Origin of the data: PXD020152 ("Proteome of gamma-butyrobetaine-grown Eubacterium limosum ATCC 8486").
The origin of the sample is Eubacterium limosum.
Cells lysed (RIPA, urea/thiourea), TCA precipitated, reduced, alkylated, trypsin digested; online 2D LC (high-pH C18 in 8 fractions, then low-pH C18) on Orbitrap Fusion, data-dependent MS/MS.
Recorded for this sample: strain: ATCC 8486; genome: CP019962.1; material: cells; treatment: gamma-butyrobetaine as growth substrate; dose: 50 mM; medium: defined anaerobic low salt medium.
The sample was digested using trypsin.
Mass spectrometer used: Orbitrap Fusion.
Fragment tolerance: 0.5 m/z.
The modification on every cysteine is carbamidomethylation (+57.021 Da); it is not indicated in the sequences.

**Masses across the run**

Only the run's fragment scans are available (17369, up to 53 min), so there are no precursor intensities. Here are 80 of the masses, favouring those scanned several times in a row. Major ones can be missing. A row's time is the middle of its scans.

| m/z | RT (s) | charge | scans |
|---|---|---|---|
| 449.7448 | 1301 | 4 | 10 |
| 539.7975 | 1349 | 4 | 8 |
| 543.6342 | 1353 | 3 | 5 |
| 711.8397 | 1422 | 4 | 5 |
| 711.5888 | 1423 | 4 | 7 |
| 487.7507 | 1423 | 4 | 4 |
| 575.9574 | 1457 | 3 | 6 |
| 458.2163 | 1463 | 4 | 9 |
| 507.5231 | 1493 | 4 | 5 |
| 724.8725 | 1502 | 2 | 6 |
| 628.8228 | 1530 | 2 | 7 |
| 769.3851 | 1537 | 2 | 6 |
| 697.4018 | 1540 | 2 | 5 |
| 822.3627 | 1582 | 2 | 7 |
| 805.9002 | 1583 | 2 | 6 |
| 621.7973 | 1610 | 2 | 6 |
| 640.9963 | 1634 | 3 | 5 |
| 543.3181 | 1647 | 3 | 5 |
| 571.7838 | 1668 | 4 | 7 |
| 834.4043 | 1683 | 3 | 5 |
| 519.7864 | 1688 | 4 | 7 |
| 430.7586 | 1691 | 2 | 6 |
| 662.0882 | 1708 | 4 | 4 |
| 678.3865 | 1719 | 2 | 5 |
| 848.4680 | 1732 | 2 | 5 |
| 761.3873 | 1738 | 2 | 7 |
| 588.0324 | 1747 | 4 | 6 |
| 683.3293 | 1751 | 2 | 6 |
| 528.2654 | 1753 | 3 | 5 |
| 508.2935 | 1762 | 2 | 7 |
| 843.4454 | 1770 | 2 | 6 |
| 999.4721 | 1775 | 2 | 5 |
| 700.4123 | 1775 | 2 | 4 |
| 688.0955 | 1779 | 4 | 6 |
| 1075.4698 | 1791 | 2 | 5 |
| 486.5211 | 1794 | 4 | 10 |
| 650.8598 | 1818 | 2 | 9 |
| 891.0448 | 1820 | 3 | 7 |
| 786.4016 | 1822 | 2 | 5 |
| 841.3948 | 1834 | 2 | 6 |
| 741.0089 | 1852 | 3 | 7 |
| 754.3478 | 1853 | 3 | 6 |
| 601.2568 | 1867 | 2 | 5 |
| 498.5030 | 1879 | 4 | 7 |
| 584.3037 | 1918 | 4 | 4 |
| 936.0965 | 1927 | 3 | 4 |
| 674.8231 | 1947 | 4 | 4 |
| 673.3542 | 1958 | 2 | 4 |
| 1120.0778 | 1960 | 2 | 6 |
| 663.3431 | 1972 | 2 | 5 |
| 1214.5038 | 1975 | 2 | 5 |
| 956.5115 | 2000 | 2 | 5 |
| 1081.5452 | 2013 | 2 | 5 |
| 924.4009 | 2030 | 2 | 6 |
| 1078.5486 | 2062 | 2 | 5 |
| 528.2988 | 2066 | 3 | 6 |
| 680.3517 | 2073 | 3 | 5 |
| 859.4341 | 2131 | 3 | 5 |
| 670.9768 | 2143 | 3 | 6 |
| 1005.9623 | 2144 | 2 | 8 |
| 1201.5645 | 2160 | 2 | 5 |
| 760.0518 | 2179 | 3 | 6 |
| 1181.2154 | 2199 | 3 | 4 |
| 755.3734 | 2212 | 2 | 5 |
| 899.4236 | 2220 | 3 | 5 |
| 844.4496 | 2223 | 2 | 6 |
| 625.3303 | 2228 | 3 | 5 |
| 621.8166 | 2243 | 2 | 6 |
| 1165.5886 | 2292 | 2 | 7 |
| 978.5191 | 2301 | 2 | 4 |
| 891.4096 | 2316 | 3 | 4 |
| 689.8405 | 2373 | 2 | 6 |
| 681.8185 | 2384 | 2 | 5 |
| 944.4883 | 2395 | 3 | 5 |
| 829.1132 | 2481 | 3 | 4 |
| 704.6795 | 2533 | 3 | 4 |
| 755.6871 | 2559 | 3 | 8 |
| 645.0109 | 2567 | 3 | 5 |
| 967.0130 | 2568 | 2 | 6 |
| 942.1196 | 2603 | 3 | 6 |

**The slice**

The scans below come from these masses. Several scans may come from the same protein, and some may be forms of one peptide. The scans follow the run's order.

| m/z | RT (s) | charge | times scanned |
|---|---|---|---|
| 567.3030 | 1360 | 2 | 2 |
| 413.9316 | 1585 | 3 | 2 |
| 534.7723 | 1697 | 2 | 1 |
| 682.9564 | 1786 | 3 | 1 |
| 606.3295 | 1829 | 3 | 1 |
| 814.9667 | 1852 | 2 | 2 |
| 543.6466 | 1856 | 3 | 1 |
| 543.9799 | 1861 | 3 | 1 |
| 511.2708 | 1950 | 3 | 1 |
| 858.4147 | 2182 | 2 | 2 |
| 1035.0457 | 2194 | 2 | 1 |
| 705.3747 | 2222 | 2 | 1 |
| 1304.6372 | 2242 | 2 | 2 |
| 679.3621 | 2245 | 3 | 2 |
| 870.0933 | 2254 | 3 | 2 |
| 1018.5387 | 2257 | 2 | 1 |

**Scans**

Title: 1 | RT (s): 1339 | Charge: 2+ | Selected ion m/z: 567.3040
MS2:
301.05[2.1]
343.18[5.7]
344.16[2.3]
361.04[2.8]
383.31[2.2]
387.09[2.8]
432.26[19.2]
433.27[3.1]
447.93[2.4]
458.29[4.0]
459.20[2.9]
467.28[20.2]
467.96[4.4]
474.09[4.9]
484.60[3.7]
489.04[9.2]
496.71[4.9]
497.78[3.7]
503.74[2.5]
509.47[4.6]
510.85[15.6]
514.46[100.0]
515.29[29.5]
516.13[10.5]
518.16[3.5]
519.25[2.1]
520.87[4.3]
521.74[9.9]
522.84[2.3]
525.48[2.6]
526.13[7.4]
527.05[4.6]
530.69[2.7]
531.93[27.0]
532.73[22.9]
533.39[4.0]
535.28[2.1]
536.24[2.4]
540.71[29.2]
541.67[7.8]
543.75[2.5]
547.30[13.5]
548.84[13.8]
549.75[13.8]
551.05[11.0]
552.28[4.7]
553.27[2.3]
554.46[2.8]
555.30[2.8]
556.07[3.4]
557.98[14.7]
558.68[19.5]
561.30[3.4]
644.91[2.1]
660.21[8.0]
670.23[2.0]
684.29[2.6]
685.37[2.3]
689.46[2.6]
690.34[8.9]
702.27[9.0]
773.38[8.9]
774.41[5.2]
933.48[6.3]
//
Best hit: ISCLIDKER (99%)
Source protein: Aspartokinase (PTZ04_20275, A0ABT5UUG3)
Explained peaks: b3-H2O at 343.18, b3 at 361.04, y3 at 432.26, y3 iso1 at 433.27, y7²⁺ at 467.28, y8²⁺ at 510.85, y4 at 547.30, b6-H2O at 684.29, b6 at 702.27, y6 at 773.38, y6 iso1 at 774.41, y7 at 933.48

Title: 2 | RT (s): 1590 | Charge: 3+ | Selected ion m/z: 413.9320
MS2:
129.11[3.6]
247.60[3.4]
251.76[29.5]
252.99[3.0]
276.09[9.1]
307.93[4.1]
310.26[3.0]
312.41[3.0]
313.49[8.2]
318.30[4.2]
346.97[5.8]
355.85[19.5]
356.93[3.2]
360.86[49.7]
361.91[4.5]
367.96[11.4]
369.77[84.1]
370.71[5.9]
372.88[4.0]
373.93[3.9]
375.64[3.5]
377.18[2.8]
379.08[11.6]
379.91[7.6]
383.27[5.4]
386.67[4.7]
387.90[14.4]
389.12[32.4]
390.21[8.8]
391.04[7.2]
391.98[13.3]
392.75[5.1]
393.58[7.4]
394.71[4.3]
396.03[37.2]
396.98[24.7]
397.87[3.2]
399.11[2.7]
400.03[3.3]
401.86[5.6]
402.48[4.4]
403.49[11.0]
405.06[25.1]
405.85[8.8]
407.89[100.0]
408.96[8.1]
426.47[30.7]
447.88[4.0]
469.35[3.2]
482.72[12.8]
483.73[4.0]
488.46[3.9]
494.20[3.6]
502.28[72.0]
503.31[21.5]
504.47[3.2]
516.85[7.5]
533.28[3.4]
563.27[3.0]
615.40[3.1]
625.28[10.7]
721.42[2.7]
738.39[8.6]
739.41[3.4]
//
Best hit: KVPVNSIILTR (99%)
Source protein: aspartate kinase (B2M23_10335, A0AAC9QUH3)
Explained peaks: y4²⁺ at 251.76, y2 at 276.09, b6²⁺ at 313.49, b7-H2O²⁺ at 360.86, b7²⁺ at 369.77, y3 at 389.12, y3 iso1 at 390.21, precursor-H2O³⁺ at 407.89, b8²⁺ at 426.47, b9²⁺ at 482.72, y4 at 502.28, y4 iso1 at 503.31, b10²⁺ at 533.28, y5 at 615.40, b6 at 625.28, b7 at 738.39, b7 iso1 at 739.41

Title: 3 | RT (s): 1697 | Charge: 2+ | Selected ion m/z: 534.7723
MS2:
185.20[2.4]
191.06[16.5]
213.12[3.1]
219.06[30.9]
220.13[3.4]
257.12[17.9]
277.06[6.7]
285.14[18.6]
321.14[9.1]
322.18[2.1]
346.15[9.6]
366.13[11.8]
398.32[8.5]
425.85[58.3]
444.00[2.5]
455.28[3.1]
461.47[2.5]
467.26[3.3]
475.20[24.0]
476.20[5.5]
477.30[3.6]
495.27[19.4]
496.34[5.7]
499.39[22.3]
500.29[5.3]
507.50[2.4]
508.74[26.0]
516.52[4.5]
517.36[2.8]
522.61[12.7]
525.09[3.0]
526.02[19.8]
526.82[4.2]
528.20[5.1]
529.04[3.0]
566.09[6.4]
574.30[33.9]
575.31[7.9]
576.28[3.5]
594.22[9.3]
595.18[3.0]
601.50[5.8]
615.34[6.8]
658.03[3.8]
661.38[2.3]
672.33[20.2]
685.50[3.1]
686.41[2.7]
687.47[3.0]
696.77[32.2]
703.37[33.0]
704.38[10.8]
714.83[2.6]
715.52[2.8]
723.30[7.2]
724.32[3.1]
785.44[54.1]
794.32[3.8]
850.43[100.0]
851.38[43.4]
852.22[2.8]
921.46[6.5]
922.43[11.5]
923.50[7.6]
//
Best hit: FAFEVEAQK (99%)
Source protein: Aspartokinase (PTZ04_20275, A0ABT5UUG3)
Explained peaks: a2 at 191.06, b2 at 219.06, y2-H2O at 257.12, y3 at 346.15, b3 at 366.13, y7²⁺ at 425.85, y4 at 475.20, y4 iso1 at 476.20, b4 at 495.27, b4 iso1 at 496.34, precursor-H2O²⁺ at 526.02, y5 at 574.30, y5 iso1 at 575.31, b5 at 594.22, b5 iso1 at 595.18, y6 at 703.37, y6 iso1 at 704.38, b6 at 723.30, b6 iso1 at 724.32, b7 at 794.32, y7 at 850.43, y7 iso1 at 851.38, y8 at 921.46, b8 at 922.43, b8 iso1 at 923.50

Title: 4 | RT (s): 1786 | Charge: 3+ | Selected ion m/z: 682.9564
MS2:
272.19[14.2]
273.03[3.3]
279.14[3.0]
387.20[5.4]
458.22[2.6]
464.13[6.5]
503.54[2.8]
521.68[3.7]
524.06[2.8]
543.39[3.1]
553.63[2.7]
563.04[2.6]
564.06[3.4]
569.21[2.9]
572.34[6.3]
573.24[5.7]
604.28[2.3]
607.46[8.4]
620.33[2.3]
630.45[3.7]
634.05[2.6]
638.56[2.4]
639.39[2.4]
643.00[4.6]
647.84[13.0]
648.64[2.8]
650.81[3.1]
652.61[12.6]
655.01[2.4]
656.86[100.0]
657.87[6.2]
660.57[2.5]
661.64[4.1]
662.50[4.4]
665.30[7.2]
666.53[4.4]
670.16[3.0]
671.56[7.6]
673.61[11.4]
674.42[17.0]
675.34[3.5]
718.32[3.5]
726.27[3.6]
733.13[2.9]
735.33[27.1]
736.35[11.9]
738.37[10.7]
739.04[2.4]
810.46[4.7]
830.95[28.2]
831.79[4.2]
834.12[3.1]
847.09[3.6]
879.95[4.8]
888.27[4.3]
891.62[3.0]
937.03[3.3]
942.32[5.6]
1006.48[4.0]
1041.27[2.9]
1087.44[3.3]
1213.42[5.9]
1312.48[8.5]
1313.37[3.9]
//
Best hit: CCEIYTDVDGVYNADPR (99%)
Source protein: Aspartokinase (PTZ04_20275, A0ABT5UUG3)
Explained peaks: y2 at 272.19, y3 at 387.20, y4 at 458.22, y5 at 572.34, b10²⁺ at 607.46, b11-H2O²⁺ at 647.84, y12-H2O²⁺ or y12-NH3²⁺ at 652.61, b11²⁺ at 656.86, y6-NH3 at 718.32, b5 at 726.27, y6 at 735.33, y6 iso1 at 736.35, b12²⁺ at 738.37, b14²⁺ at 830.95, b16²⁺ at 937.03, b7 at 942.32, y9 at 1006.48, b10 at 1213.42, b11 at 1312.48, b11 iso1 at 1313.37

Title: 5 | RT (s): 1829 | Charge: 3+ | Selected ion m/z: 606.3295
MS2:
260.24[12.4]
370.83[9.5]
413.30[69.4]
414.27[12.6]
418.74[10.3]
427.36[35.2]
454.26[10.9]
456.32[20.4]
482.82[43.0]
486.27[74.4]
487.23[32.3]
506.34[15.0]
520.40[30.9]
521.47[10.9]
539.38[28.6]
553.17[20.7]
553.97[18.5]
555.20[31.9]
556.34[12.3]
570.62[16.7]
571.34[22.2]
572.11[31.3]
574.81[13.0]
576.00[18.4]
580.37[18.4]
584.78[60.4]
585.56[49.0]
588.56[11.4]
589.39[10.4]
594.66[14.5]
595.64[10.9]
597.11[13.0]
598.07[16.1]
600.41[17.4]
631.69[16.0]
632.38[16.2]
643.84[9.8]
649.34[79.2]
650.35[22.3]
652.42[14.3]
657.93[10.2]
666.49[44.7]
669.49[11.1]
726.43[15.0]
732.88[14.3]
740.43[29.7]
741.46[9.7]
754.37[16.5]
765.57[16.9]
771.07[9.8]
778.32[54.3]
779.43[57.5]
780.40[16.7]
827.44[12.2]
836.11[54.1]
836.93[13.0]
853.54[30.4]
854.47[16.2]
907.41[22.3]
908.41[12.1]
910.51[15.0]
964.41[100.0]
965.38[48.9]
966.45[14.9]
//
Best hit: VKDIVNALGEEYPEIK (99%)
Source protein: aspartate kinase (B2M23_10335, A0AAC9QUH3)
Explained peaks: y2 at 260.24, b7²⁺ at 370.83, b8²⁺ at 427.36, y7²⁺ at 454.26, y8²⁺ at 482.82, y4 at 486.27, y4 iso1 at 487.23, b10²⁺ at 520.40, y9²⁺ at 539.38, b5 at 555.20, b5 iso1 at 556.34, y10²⁺ at 574.81, b11²⁺ at 584.78, precursor-H2O³⁺ at 600.41, y5 at 649.34, y5 iso1 at 650.35, b12²⁺ at 666.49, b7 at 740.43, b7 iso1 at 741.46, y6 at 778.32, b14²⁺ at 779.43, b15²⁺ at 836.11, b8 at 853.54, b8 iso1 at 854.47, y7 at 907.41, y7 iso1 at 908.41, b9 at 910.51, y8 at 964.41, y8 iso1 at 965.38

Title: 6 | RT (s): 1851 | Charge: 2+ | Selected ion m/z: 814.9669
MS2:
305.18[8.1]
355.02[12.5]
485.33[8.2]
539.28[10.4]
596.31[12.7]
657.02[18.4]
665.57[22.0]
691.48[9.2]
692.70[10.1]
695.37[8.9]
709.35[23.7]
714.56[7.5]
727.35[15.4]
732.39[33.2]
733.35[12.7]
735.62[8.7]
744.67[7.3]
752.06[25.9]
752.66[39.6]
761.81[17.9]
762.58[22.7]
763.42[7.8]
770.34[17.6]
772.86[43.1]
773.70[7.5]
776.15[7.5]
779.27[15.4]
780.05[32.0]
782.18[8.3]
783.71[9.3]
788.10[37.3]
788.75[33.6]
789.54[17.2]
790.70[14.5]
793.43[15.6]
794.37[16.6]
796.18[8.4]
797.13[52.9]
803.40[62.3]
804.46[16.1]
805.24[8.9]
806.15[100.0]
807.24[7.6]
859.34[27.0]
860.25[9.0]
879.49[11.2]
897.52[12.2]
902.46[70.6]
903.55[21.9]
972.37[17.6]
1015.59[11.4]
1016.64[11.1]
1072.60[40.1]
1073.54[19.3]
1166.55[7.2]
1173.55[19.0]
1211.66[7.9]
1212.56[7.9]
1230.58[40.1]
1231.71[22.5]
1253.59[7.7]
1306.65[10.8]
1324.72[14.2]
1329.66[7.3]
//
Best hit: LSVVGTGIVANAEIASK (99%)
Source protein: Aspartokinase (PTZ04_20275, A0ABT5UUG3)
Explained peaks: y3 at 305.18, b6-H2O at 539.28, b7-H2O at 596.31, y14²⁺ at 665.57, b8-H2O at 709.35, b8 at 727.35, y7 at 732.39, y7 iso1 at 733.35, y8 at 803.40, y8 iso1 at 804.46, precursor-H2O²⁺ at 806.15, b10-H2O at 879.49, b10 at 897.52, y9 at 902.46, y9 iso1 at 903.55, y10 at 1015.59, y11 at 1072.60, y11 iso1 at 1073.54, y12 at 1173.55, b13 at 1211.66, y13 at 1230.58, y13 iso1 at 1231.71, b14-H2O at 1306.65, b14 at 1324.72, y14 at 1329.66

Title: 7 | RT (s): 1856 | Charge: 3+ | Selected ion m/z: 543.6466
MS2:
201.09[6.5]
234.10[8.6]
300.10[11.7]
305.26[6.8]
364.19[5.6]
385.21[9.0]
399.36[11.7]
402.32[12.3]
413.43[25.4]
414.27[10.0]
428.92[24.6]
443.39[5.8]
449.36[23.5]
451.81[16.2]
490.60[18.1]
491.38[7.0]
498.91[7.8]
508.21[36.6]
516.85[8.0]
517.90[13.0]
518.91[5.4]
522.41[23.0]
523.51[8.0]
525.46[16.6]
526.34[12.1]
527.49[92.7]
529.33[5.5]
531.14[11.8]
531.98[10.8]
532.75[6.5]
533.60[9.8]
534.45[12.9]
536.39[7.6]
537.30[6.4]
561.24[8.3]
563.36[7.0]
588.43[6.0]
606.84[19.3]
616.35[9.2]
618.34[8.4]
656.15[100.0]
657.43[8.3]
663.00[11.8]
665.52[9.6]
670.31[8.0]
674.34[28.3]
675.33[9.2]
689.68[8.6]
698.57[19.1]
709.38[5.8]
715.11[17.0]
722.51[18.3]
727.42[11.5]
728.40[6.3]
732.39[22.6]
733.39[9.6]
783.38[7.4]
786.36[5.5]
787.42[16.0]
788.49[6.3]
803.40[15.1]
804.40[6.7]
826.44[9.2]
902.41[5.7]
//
Same neutral mass as scan 6, in a different charge state and at about the same time. The peaks in common include that scan's b8, y3, y7, y8, y9 and y14²⁺.
Best hit: LSVVGTGIVANAEIASK (99%)
Source protein: Aspartokinase (PTZ04_20275, A0ABT5UUG3)
Explained peaks: b2 at 201.09, y2 at 234.10, b3 at 300.10, y3 at 305.26, b8²⁺ at 364.19, b4 at 399.36, y8²⁺ at 402.32, b10²⁺ at 449.36, y9²⁺ at 451.81, y10²⁺ at 508.21, y6 at 618.34, b14²⁺ at 663.00, y14²⁺ at 665.52, b15²⁺ at 698.57, b8-H2O at 709.38, y15²⁺ at 715.11, b8 at 727.42, b8 iso1 at 728.40, y7 at 732.39, y7 iso1 at 733.39, y8-NH3 at 786.36, y8 at 803.40, y8 iso1 at 804.40, b9 at 826.44, y9 at 902.41

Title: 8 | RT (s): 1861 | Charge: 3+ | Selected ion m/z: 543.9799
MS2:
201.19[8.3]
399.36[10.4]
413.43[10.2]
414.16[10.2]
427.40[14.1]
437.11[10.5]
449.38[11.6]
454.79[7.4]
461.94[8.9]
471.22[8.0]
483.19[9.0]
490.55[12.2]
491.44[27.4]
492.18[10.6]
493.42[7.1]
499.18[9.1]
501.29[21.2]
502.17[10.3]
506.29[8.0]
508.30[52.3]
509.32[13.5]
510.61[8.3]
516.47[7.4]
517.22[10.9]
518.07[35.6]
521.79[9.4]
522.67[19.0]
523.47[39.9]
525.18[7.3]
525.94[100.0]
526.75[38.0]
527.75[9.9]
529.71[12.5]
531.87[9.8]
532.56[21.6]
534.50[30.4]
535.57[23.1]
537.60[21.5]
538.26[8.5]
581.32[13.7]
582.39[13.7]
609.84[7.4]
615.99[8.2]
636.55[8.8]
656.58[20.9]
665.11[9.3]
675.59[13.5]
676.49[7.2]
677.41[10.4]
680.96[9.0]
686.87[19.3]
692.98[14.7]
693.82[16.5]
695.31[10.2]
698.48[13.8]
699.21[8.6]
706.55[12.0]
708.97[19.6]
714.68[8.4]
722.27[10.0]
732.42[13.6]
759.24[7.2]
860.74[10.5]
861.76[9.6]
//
Best hit: unidentified

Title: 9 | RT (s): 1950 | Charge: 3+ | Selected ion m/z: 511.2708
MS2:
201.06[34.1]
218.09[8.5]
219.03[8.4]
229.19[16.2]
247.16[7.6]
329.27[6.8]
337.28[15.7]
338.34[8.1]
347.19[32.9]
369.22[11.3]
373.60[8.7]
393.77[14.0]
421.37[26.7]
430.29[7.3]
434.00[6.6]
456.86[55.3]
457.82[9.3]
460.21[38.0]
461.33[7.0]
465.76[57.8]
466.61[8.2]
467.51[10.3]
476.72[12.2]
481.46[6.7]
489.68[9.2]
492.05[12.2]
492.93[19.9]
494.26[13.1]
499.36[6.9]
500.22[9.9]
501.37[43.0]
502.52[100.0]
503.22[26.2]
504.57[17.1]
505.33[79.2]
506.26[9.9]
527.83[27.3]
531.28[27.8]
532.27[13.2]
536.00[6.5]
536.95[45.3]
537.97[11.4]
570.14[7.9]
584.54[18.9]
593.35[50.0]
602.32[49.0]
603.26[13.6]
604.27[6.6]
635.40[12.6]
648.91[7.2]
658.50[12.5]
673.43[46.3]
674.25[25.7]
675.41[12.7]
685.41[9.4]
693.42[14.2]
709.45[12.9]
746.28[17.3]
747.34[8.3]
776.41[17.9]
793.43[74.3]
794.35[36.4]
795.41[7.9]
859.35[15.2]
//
Best hit: GGSDTSAVAIAAALEAK (99%)
Source protein: Aspartokinase (PTZ04_20275, A0ABT5UUG3)
Explained peaks: y2 at 218.09, y7²⁺ at 337.28, y3 at 347.19, b9²⁺ at 373.60, y8²⁺ at 393.77, b10-H2O²⁺ at 421.37, b10²⁺ at 430.29, b11-H2O²⁺ at 456.86, y4 at 460.21, y4 iso1 at 461.33, b11²⁺ at 465.76, b12²⁺ at 501.37, b13-H2O²⁺ at 527.83, y5 at 531.28, y5 iso1 at 532.27, b13²⁺ at 536.95, b14²⁺ at 593.35, y6 at 602.32, y6 iso1 at 603.26, b15-H2O²⁺ at 648.91, y7 at 673.43, y7 iso1 at 674.25, b16²⁺ at 693.42, y15²⁺ at 709.45, b9 at 746.28, b9 iso1 at 747.34, b10 at 859.35

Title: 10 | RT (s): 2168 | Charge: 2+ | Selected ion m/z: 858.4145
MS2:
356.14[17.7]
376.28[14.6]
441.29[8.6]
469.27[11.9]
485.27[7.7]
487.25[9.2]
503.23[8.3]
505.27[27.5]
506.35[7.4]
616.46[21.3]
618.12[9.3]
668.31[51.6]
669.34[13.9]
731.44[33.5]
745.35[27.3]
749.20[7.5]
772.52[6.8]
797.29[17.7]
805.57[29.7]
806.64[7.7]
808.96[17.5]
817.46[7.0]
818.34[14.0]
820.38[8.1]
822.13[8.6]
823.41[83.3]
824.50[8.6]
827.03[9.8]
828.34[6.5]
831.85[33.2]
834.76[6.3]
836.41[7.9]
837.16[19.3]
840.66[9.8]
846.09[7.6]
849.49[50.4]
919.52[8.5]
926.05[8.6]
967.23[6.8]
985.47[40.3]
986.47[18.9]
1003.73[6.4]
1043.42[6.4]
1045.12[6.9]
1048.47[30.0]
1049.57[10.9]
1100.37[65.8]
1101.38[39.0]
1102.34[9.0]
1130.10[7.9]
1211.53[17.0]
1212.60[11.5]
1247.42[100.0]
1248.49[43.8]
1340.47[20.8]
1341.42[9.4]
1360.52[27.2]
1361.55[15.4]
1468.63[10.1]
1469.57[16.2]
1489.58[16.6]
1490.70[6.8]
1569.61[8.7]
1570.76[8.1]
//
Best hit: LLEIFDMGEYEQTK (99%)
Source protein: ABC transporter ATP-binding protein (B2M23_08755, A0AAC9QU35)
Explained peaks: b3 at 356.14, y3 at 376.28, a4 at 441.29, b4 at 469.27, y4-H2O at 487.25, y4 at 505.27, y4 iso1 at 506.35, b5 at 616.46, y5 at 668.31, y5 iso1 at 669.34, b6 at 731.44, y12²⁺ at 745.35, y6 at 797.29, y7-H2O at 836.41, precursor-H2O²⁺ at 849.49, b8 at 919.52, y8-H2O at 967.23, y8 at 985.47, y8 iso1 at 986.47, b9 at 1048.47, b9 iso1 at 1049.57, y9 at 1100.37, y9 iso1 at 1101.38, b10 at 1211.53, b10 iso1 at 1212.60, y10 at 1247.42, y10 iso1 at 1248.49, b11 at 1340.47, b11 iso1 at 1341.42, y11 at 1360.52, y11 iso1 at 1361.55, b12 at 1468.63, y12 at 1489.58, y12 iso1 at 1490.70, b13 at 1569.61, b13 iso1 at 1570.76

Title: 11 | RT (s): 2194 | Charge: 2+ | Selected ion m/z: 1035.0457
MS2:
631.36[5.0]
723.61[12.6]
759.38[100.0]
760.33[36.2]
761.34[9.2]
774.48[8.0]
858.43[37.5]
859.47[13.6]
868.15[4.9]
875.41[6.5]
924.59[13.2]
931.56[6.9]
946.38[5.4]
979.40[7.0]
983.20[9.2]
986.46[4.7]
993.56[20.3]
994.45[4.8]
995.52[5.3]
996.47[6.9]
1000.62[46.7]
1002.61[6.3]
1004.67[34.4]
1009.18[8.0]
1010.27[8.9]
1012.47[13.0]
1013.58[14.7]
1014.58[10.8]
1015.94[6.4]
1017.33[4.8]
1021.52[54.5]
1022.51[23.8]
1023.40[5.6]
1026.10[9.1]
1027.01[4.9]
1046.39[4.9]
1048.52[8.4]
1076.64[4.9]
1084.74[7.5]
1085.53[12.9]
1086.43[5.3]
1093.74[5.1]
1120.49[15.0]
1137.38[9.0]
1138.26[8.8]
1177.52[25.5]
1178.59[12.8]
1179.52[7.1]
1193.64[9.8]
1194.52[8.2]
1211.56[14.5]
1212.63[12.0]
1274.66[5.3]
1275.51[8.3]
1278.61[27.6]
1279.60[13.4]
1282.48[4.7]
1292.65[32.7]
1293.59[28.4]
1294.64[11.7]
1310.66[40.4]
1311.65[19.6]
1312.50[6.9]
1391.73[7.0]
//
Best hit: TTIFNTLTGVYVPTEGDIK (90%)
Source protein: ABC transporter ATP-binding protein (B2M23_08755, A0AAC9QU35)
Explained peaks: y7 at 759.38, y7 iso1 at 760.33, b7-NH3 at 774.48, y8 at 858.43, y8 iso1 at 859.47, b8-NH3 at 875.41, b9-H2O at 931.56, y9 at 1021.52, y9 iso1 at 1022.51, precursor-H2O²⁺ at 1026.10, b10 at 1048.52, y10 at 1120.49, y11 at 1177.52, y11 iso1 at 1178.59, b11-H2O at 1193.64, b11 at 1211.56, b11 iso1 at 1212.63, y12 at 1278.61, y12 iso1 at 1279.60, b12-H2O at 1292.65, b12-H2O iso1 at 1293.59, b12 at 1310.66, b12 iso1 at 1311.65, y13 at 1391.73

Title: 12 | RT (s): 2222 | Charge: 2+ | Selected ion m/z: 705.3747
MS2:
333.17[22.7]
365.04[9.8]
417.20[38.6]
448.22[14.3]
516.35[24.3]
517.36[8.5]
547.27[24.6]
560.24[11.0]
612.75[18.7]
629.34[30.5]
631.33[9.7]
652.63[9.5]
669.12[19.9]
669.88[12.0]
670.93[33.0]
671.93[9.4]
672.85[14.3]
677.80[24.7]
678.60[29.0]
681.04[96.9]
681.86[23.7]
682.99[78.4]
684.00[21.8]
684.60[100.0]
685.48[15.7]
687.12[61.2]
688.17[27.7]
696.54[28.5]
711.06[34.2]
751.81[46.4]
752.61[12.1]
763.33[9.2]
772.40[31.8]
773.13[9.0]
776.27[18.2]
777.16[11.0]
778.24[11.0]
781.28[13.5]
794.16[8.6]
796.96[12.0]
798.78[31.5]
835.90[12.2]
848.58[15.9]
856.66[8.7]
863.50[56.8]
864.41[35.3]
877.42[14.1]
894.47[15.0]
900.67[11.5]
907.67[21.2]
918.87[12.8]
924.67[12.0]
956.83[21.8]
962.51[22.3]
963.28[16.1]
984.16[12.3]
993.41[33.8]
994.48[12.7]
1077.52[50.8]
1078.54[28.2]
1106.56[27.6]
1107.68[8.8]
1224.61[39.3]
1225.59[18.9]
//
Best hit: NAFDVSFIVLER (99%)
Source protein: aspartate kinase (B2M23_10335, A0AAC9QUH3)
Explained peaks: b3 at 333.17, y3 at 417.20, b4 at 448.22, y4 at 516.35, y4 iso1 at 517.36, b5 at 547.27, y10²⁺ at 612.75, y5 at 629.34, precursor-H2O²⁺ at 696.54, b7-H2O at 763.33, b7 at 781.28, y7 at 863.50, y7 iso1 at 864.41, b8-NH3 at 877.42, b8 at 894.47, y8 at 962.51, b9 at 993.41, b9 iso1 at 994.48, y9 at 1077.52, y9 iso1 at 1078.54, b10 at 1106.56, b10 iso1 at 1107.68, y10 at 1224.61, y10 iso1 at 1225.59

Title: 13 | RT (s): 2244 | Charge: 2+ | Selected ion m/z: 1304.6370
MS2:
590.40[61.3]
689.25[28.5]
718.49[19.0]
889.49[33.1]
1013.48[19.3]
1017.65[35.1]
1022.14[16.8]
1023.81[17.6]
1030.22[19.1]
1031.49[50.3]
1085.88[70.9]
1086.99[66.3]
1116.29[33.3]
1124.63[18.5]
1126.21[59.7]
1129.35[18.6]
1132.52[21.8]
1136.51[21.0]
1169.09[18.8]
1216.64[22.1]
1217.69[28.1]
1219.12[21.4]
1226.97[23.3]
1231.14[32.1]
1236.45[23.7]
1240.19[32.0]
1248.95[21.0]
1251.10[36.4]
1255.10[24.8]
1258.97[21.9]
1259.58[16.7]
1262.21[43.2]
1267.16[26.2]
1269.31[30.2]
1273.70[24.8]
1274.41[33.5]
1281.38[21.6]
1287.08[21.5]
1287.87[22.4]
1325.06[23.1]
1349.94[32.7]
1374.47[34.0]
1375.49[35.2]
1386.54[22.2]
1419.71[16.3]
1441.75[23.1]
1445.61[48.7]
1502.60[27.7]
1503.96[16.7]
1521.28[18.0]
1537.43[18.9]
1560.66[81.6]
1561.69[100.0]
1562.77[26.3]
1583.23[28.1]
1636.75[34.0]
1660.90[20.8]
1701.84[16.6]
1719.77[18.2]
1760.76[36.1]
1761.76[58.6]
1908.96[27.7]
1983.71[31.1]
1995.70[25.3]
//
Best hit: TAVNDISFTVDADELQEAVEVSQK (90%)
Source protein: Aspartokinase (PTZ04_20275, A0ABT5UUG3)
Explained peaks: y5 at 590.40, y6 at 689.25, y8 at 889.49, y9 at 1017.65, b10-NH3 at 1031.49, y21²⁺ at 1169.09, b12-H2O at 1216.64, y11 at 1259.58, y12 at 1374.47, y12 iso1 at 1375.49, y13 at 1445.61, y14 at 1560.66, b16-H2O at 1701.84, b16 at 1719.77, y16 at 1760.76

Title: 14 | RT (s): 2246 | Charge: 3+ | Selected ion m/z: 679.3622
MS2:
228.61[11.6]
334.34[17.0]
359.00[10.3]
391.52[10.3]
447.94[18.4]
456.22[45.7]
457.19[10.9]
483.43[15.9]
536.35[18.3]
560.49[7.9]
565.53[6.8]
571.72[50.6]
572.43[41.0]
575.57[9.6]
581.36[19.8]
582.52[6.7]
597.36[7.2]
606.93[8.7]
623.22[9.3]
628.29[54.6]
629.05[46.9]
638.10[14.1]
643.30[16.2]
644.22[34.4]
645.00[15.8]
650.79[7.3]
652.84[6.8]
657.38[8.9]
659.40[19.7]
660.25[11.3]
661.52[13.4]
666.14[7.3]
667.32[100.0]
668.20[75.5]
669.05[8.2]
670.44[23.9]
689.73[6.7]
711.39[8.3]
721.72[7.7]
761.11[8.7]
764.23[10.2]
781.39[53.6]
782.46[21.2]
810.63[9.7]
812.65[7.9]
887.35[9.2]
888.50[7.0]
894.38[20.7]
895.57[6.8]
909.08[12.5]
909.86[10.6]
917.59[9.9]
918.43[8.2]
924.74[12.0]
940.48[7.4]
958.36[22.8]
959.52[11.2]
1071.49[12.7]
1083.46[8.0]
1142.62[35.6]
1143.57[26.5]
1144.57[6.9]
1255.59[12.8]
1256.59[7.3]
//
Best hit: TTDELVDLALAINPNPPSR (99%)
Source protein: Aspartokinase (PTZ04_20275, A0ABT5UUG3)
Explained peaks: y4²⁺ at 228.61, y6²⁺ at 334.34, y3 at 359.00, y7²⁺ at 391.52, y8²⁺ at 447.94, y4 at 456.22, y4 iso1 at 457.19, y9²⁺ at 483.43, b10²⁺ at 536.35, b11²⁺ at 571.72, y11²⁺ at 575.57, b12²⁺ at 628.29, b6 at 659.40, b6 iso1 at 660.25, y6 at 667.32, y13²⁺ at 689.73, y7 at 781.39, y7 iso1 at 782.46, b8 at 887.35, y8 at 894.38, y8 iso1 at 895.57, y17²⁺ at 917.59, b9-H2O at 940.48, b9 at 958.36, b9 iso1 at 959.52, b10 at 1071.49, b11 at 1142.62, b11 iso1 at 1143.57, b12 at 1255.59, b12 iso1 at 1256.59

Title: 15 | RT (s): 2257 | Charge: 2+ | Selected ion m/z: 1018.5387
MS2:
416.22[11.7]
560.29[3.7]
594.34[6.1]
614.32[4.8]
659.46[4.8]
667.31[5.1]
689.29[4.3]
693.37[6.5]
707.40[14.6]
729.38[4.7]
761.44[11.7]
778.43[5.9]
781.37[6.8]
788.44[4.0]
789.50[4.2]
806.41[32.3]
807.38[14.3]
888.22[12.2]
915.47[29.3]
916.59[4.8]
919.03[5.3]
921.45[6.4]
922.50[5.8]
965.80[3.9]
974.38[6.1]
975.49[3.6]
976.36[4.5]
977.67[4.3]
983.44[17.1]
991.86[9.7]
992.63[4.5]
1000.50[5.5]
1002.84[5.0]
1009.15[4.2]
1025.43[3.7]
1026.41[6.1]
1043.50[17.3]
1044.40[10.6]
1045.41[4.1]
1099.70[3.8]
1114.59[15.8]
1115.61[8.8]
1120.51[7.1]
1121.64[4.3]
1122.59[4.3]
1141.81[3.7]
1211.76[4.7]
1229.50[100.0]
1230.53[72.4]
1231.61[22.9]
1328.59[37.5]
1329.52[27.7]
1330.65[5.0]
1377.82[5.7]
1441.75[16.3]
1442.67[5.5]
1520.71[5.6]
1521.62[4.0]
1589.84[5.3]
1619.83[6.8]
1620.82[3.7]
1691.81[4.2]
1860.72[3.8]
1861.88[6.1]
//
The same neutral mass as scan 14, at another charge and at about the same time. Shared peaks include scan 14's b6, y6, y7 and y13²⁺.
Best hit: TTDELVDLALAINPNPPSR (60%) / another sequence or form (40%)
Source protein: Aspartokinase (PTZ04_20275, A0ABT5UUG3), if the peptide is right
Explained peaks: b5 at 560.29, b6 at 659.46, y6 at 667.31, y13²⁺ at 689.29, y7 at 781.37, a10 at 1043.50, a11 at 1114.59, y13 at 1377.82, y15 at 1589.84, b18 at 1861.88

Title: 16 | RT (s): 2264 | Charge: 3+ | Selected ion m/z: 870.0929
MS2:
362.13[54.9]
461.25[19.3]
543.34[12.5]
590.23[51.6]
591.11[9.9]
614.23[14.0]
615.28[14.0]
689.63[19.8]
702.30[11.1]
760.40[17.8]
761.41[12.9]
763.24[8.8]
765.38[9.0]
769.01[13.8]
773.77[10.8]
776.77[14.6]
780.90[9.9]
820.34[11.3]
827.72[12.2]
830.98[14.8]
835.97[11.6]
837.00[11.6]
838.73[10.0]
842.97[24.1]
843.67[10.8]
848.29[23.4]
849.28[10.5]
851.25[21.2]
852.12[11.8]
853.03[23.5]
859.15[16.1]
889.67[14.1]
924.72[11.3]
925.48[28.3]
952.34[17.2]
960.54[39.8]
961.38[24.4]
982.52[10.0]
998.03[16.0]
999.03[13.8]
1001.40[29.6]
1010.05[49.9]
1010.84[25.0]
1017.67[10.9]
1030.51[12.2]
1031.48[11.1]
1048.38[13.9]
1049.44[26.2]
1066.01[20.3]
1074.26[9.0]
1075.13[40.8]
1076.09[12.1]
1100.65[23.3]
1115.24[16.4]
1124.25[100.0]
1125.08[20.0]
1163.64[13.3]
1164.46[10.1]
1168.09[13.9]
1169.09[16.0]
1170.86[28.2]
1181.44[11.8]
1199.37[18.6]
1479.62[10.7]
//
Best hit: TAVNDISFTVDADELQEAVEVSQK (99%)
Source protein: Aspartokinase (PTZ04_20275, A0ABT5UUG3)
Explained peaks: y3 at 362.13, y4 at 461.25, y5 at 590.23, y5 iso1 at 591.11, b6 at 614.23, y7 at 760.40, y14²⁺ at 780.90, a8 at 820.34, b8 at 848.29, b8 iso1 at 849.28, b18²⁺ at 960.54, y18²⁺ at 998.03, b19²⁺ at 1010.05, b10-H2O at 1030.51, b21-H2O²⁺ at 1115.24, b21²⁺ at 1124.25, b11 at 1163.64, b11 iso1 at 1164.46, y21²⁺ at 1169.09

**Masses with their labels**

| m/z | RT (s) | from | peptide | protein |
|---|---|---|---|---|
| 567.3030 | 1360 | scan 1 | ISCLIDKER | Aspartokinase (A0ABT5UUG3) |
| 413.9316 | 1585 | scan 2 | KVPVNSIILTR | aspartate kinase (A0AAC9QUH3) |
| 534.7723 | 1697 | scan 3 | FAFEVEAQK | Aspartokinase (A0ABT5UUG3) |
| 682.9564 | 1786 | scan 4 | CCEIYTDVDGVYNADPR | Aspartokinase (A0ABT5UUG3) |
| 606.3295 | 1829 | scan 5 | VKDIVNALGEEYPEIK | aspartate kinase (A0AAC9QUH3) |
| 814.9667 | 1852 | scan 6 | LSVVGTGIVANAEIASK | Aspartokinase (A0ABT5UUG3) |
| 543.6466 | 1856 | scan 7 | LSVVGTGIVANAEIASK | Aspartokinase (A0ABT5UUG3) |
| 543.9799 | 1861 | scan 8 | unknown | - |
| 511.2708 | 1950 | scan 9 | GGSDTSAVAIAAALEAK | Aspartokinase (A0ABT5UUG3) |
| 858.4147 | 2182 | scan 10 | LLEIFDMGEYEQTK | ABC transporter ATP-binding protein (A0AAC9QU35) |
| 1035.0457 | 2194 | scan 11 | TTIFNTLTGVYVPTEGDIK | ABC transporter ATP-binding protein (A0AAC9QU35) |
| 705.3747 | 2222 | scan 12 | NAFDVSFIVLER | aspartate kinase (A0AAC9QUH3) |
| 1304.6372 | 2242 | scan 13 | TAVNDISFTVDADELQEAVEVSQK | Aspartokinase (A0ABT5UUG3) |
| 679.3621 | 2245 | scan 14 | TTDELVDLALAINPNPPSR | Aspartokinase (A0ABT5UUG3) |
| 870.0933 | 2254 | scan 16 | TAVNDISFTVDADELQEAVEVSQK | Aspartokinase (A0ABT5UUG3) |
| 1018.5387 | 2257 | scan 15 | TTDELVDLALAINPNPPSR (uncertain) | Aspartokinase (A0ABT5UUG3), if the peptide is right |

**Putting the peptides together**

- Scans 1, 3, 4, 6, 7, 9, 13, 14 and 16: 7 peptides of Aspartokinase (PTZ04_20275, A0ABT5UUG3). These scans cover residues 47-65, 152-185, 300-332, 342-358 and 380-388 of its 402 residues. Scan 15 may belong here too.
- Scans 2, 5 and 12: 3 peptides of aspartate kinase (B2M23_10335, A0AAC9QUH3). These scans cover residues 27-37, 60-71 and 76-91 of its 163 residues.
- Scans 10 and 11: 2 peptides of ABC transporter ATP-binding protein (B2M23_08755, A0AAC9QU35). These scans cover residues 43-61 and 135-148 of its 252 residues.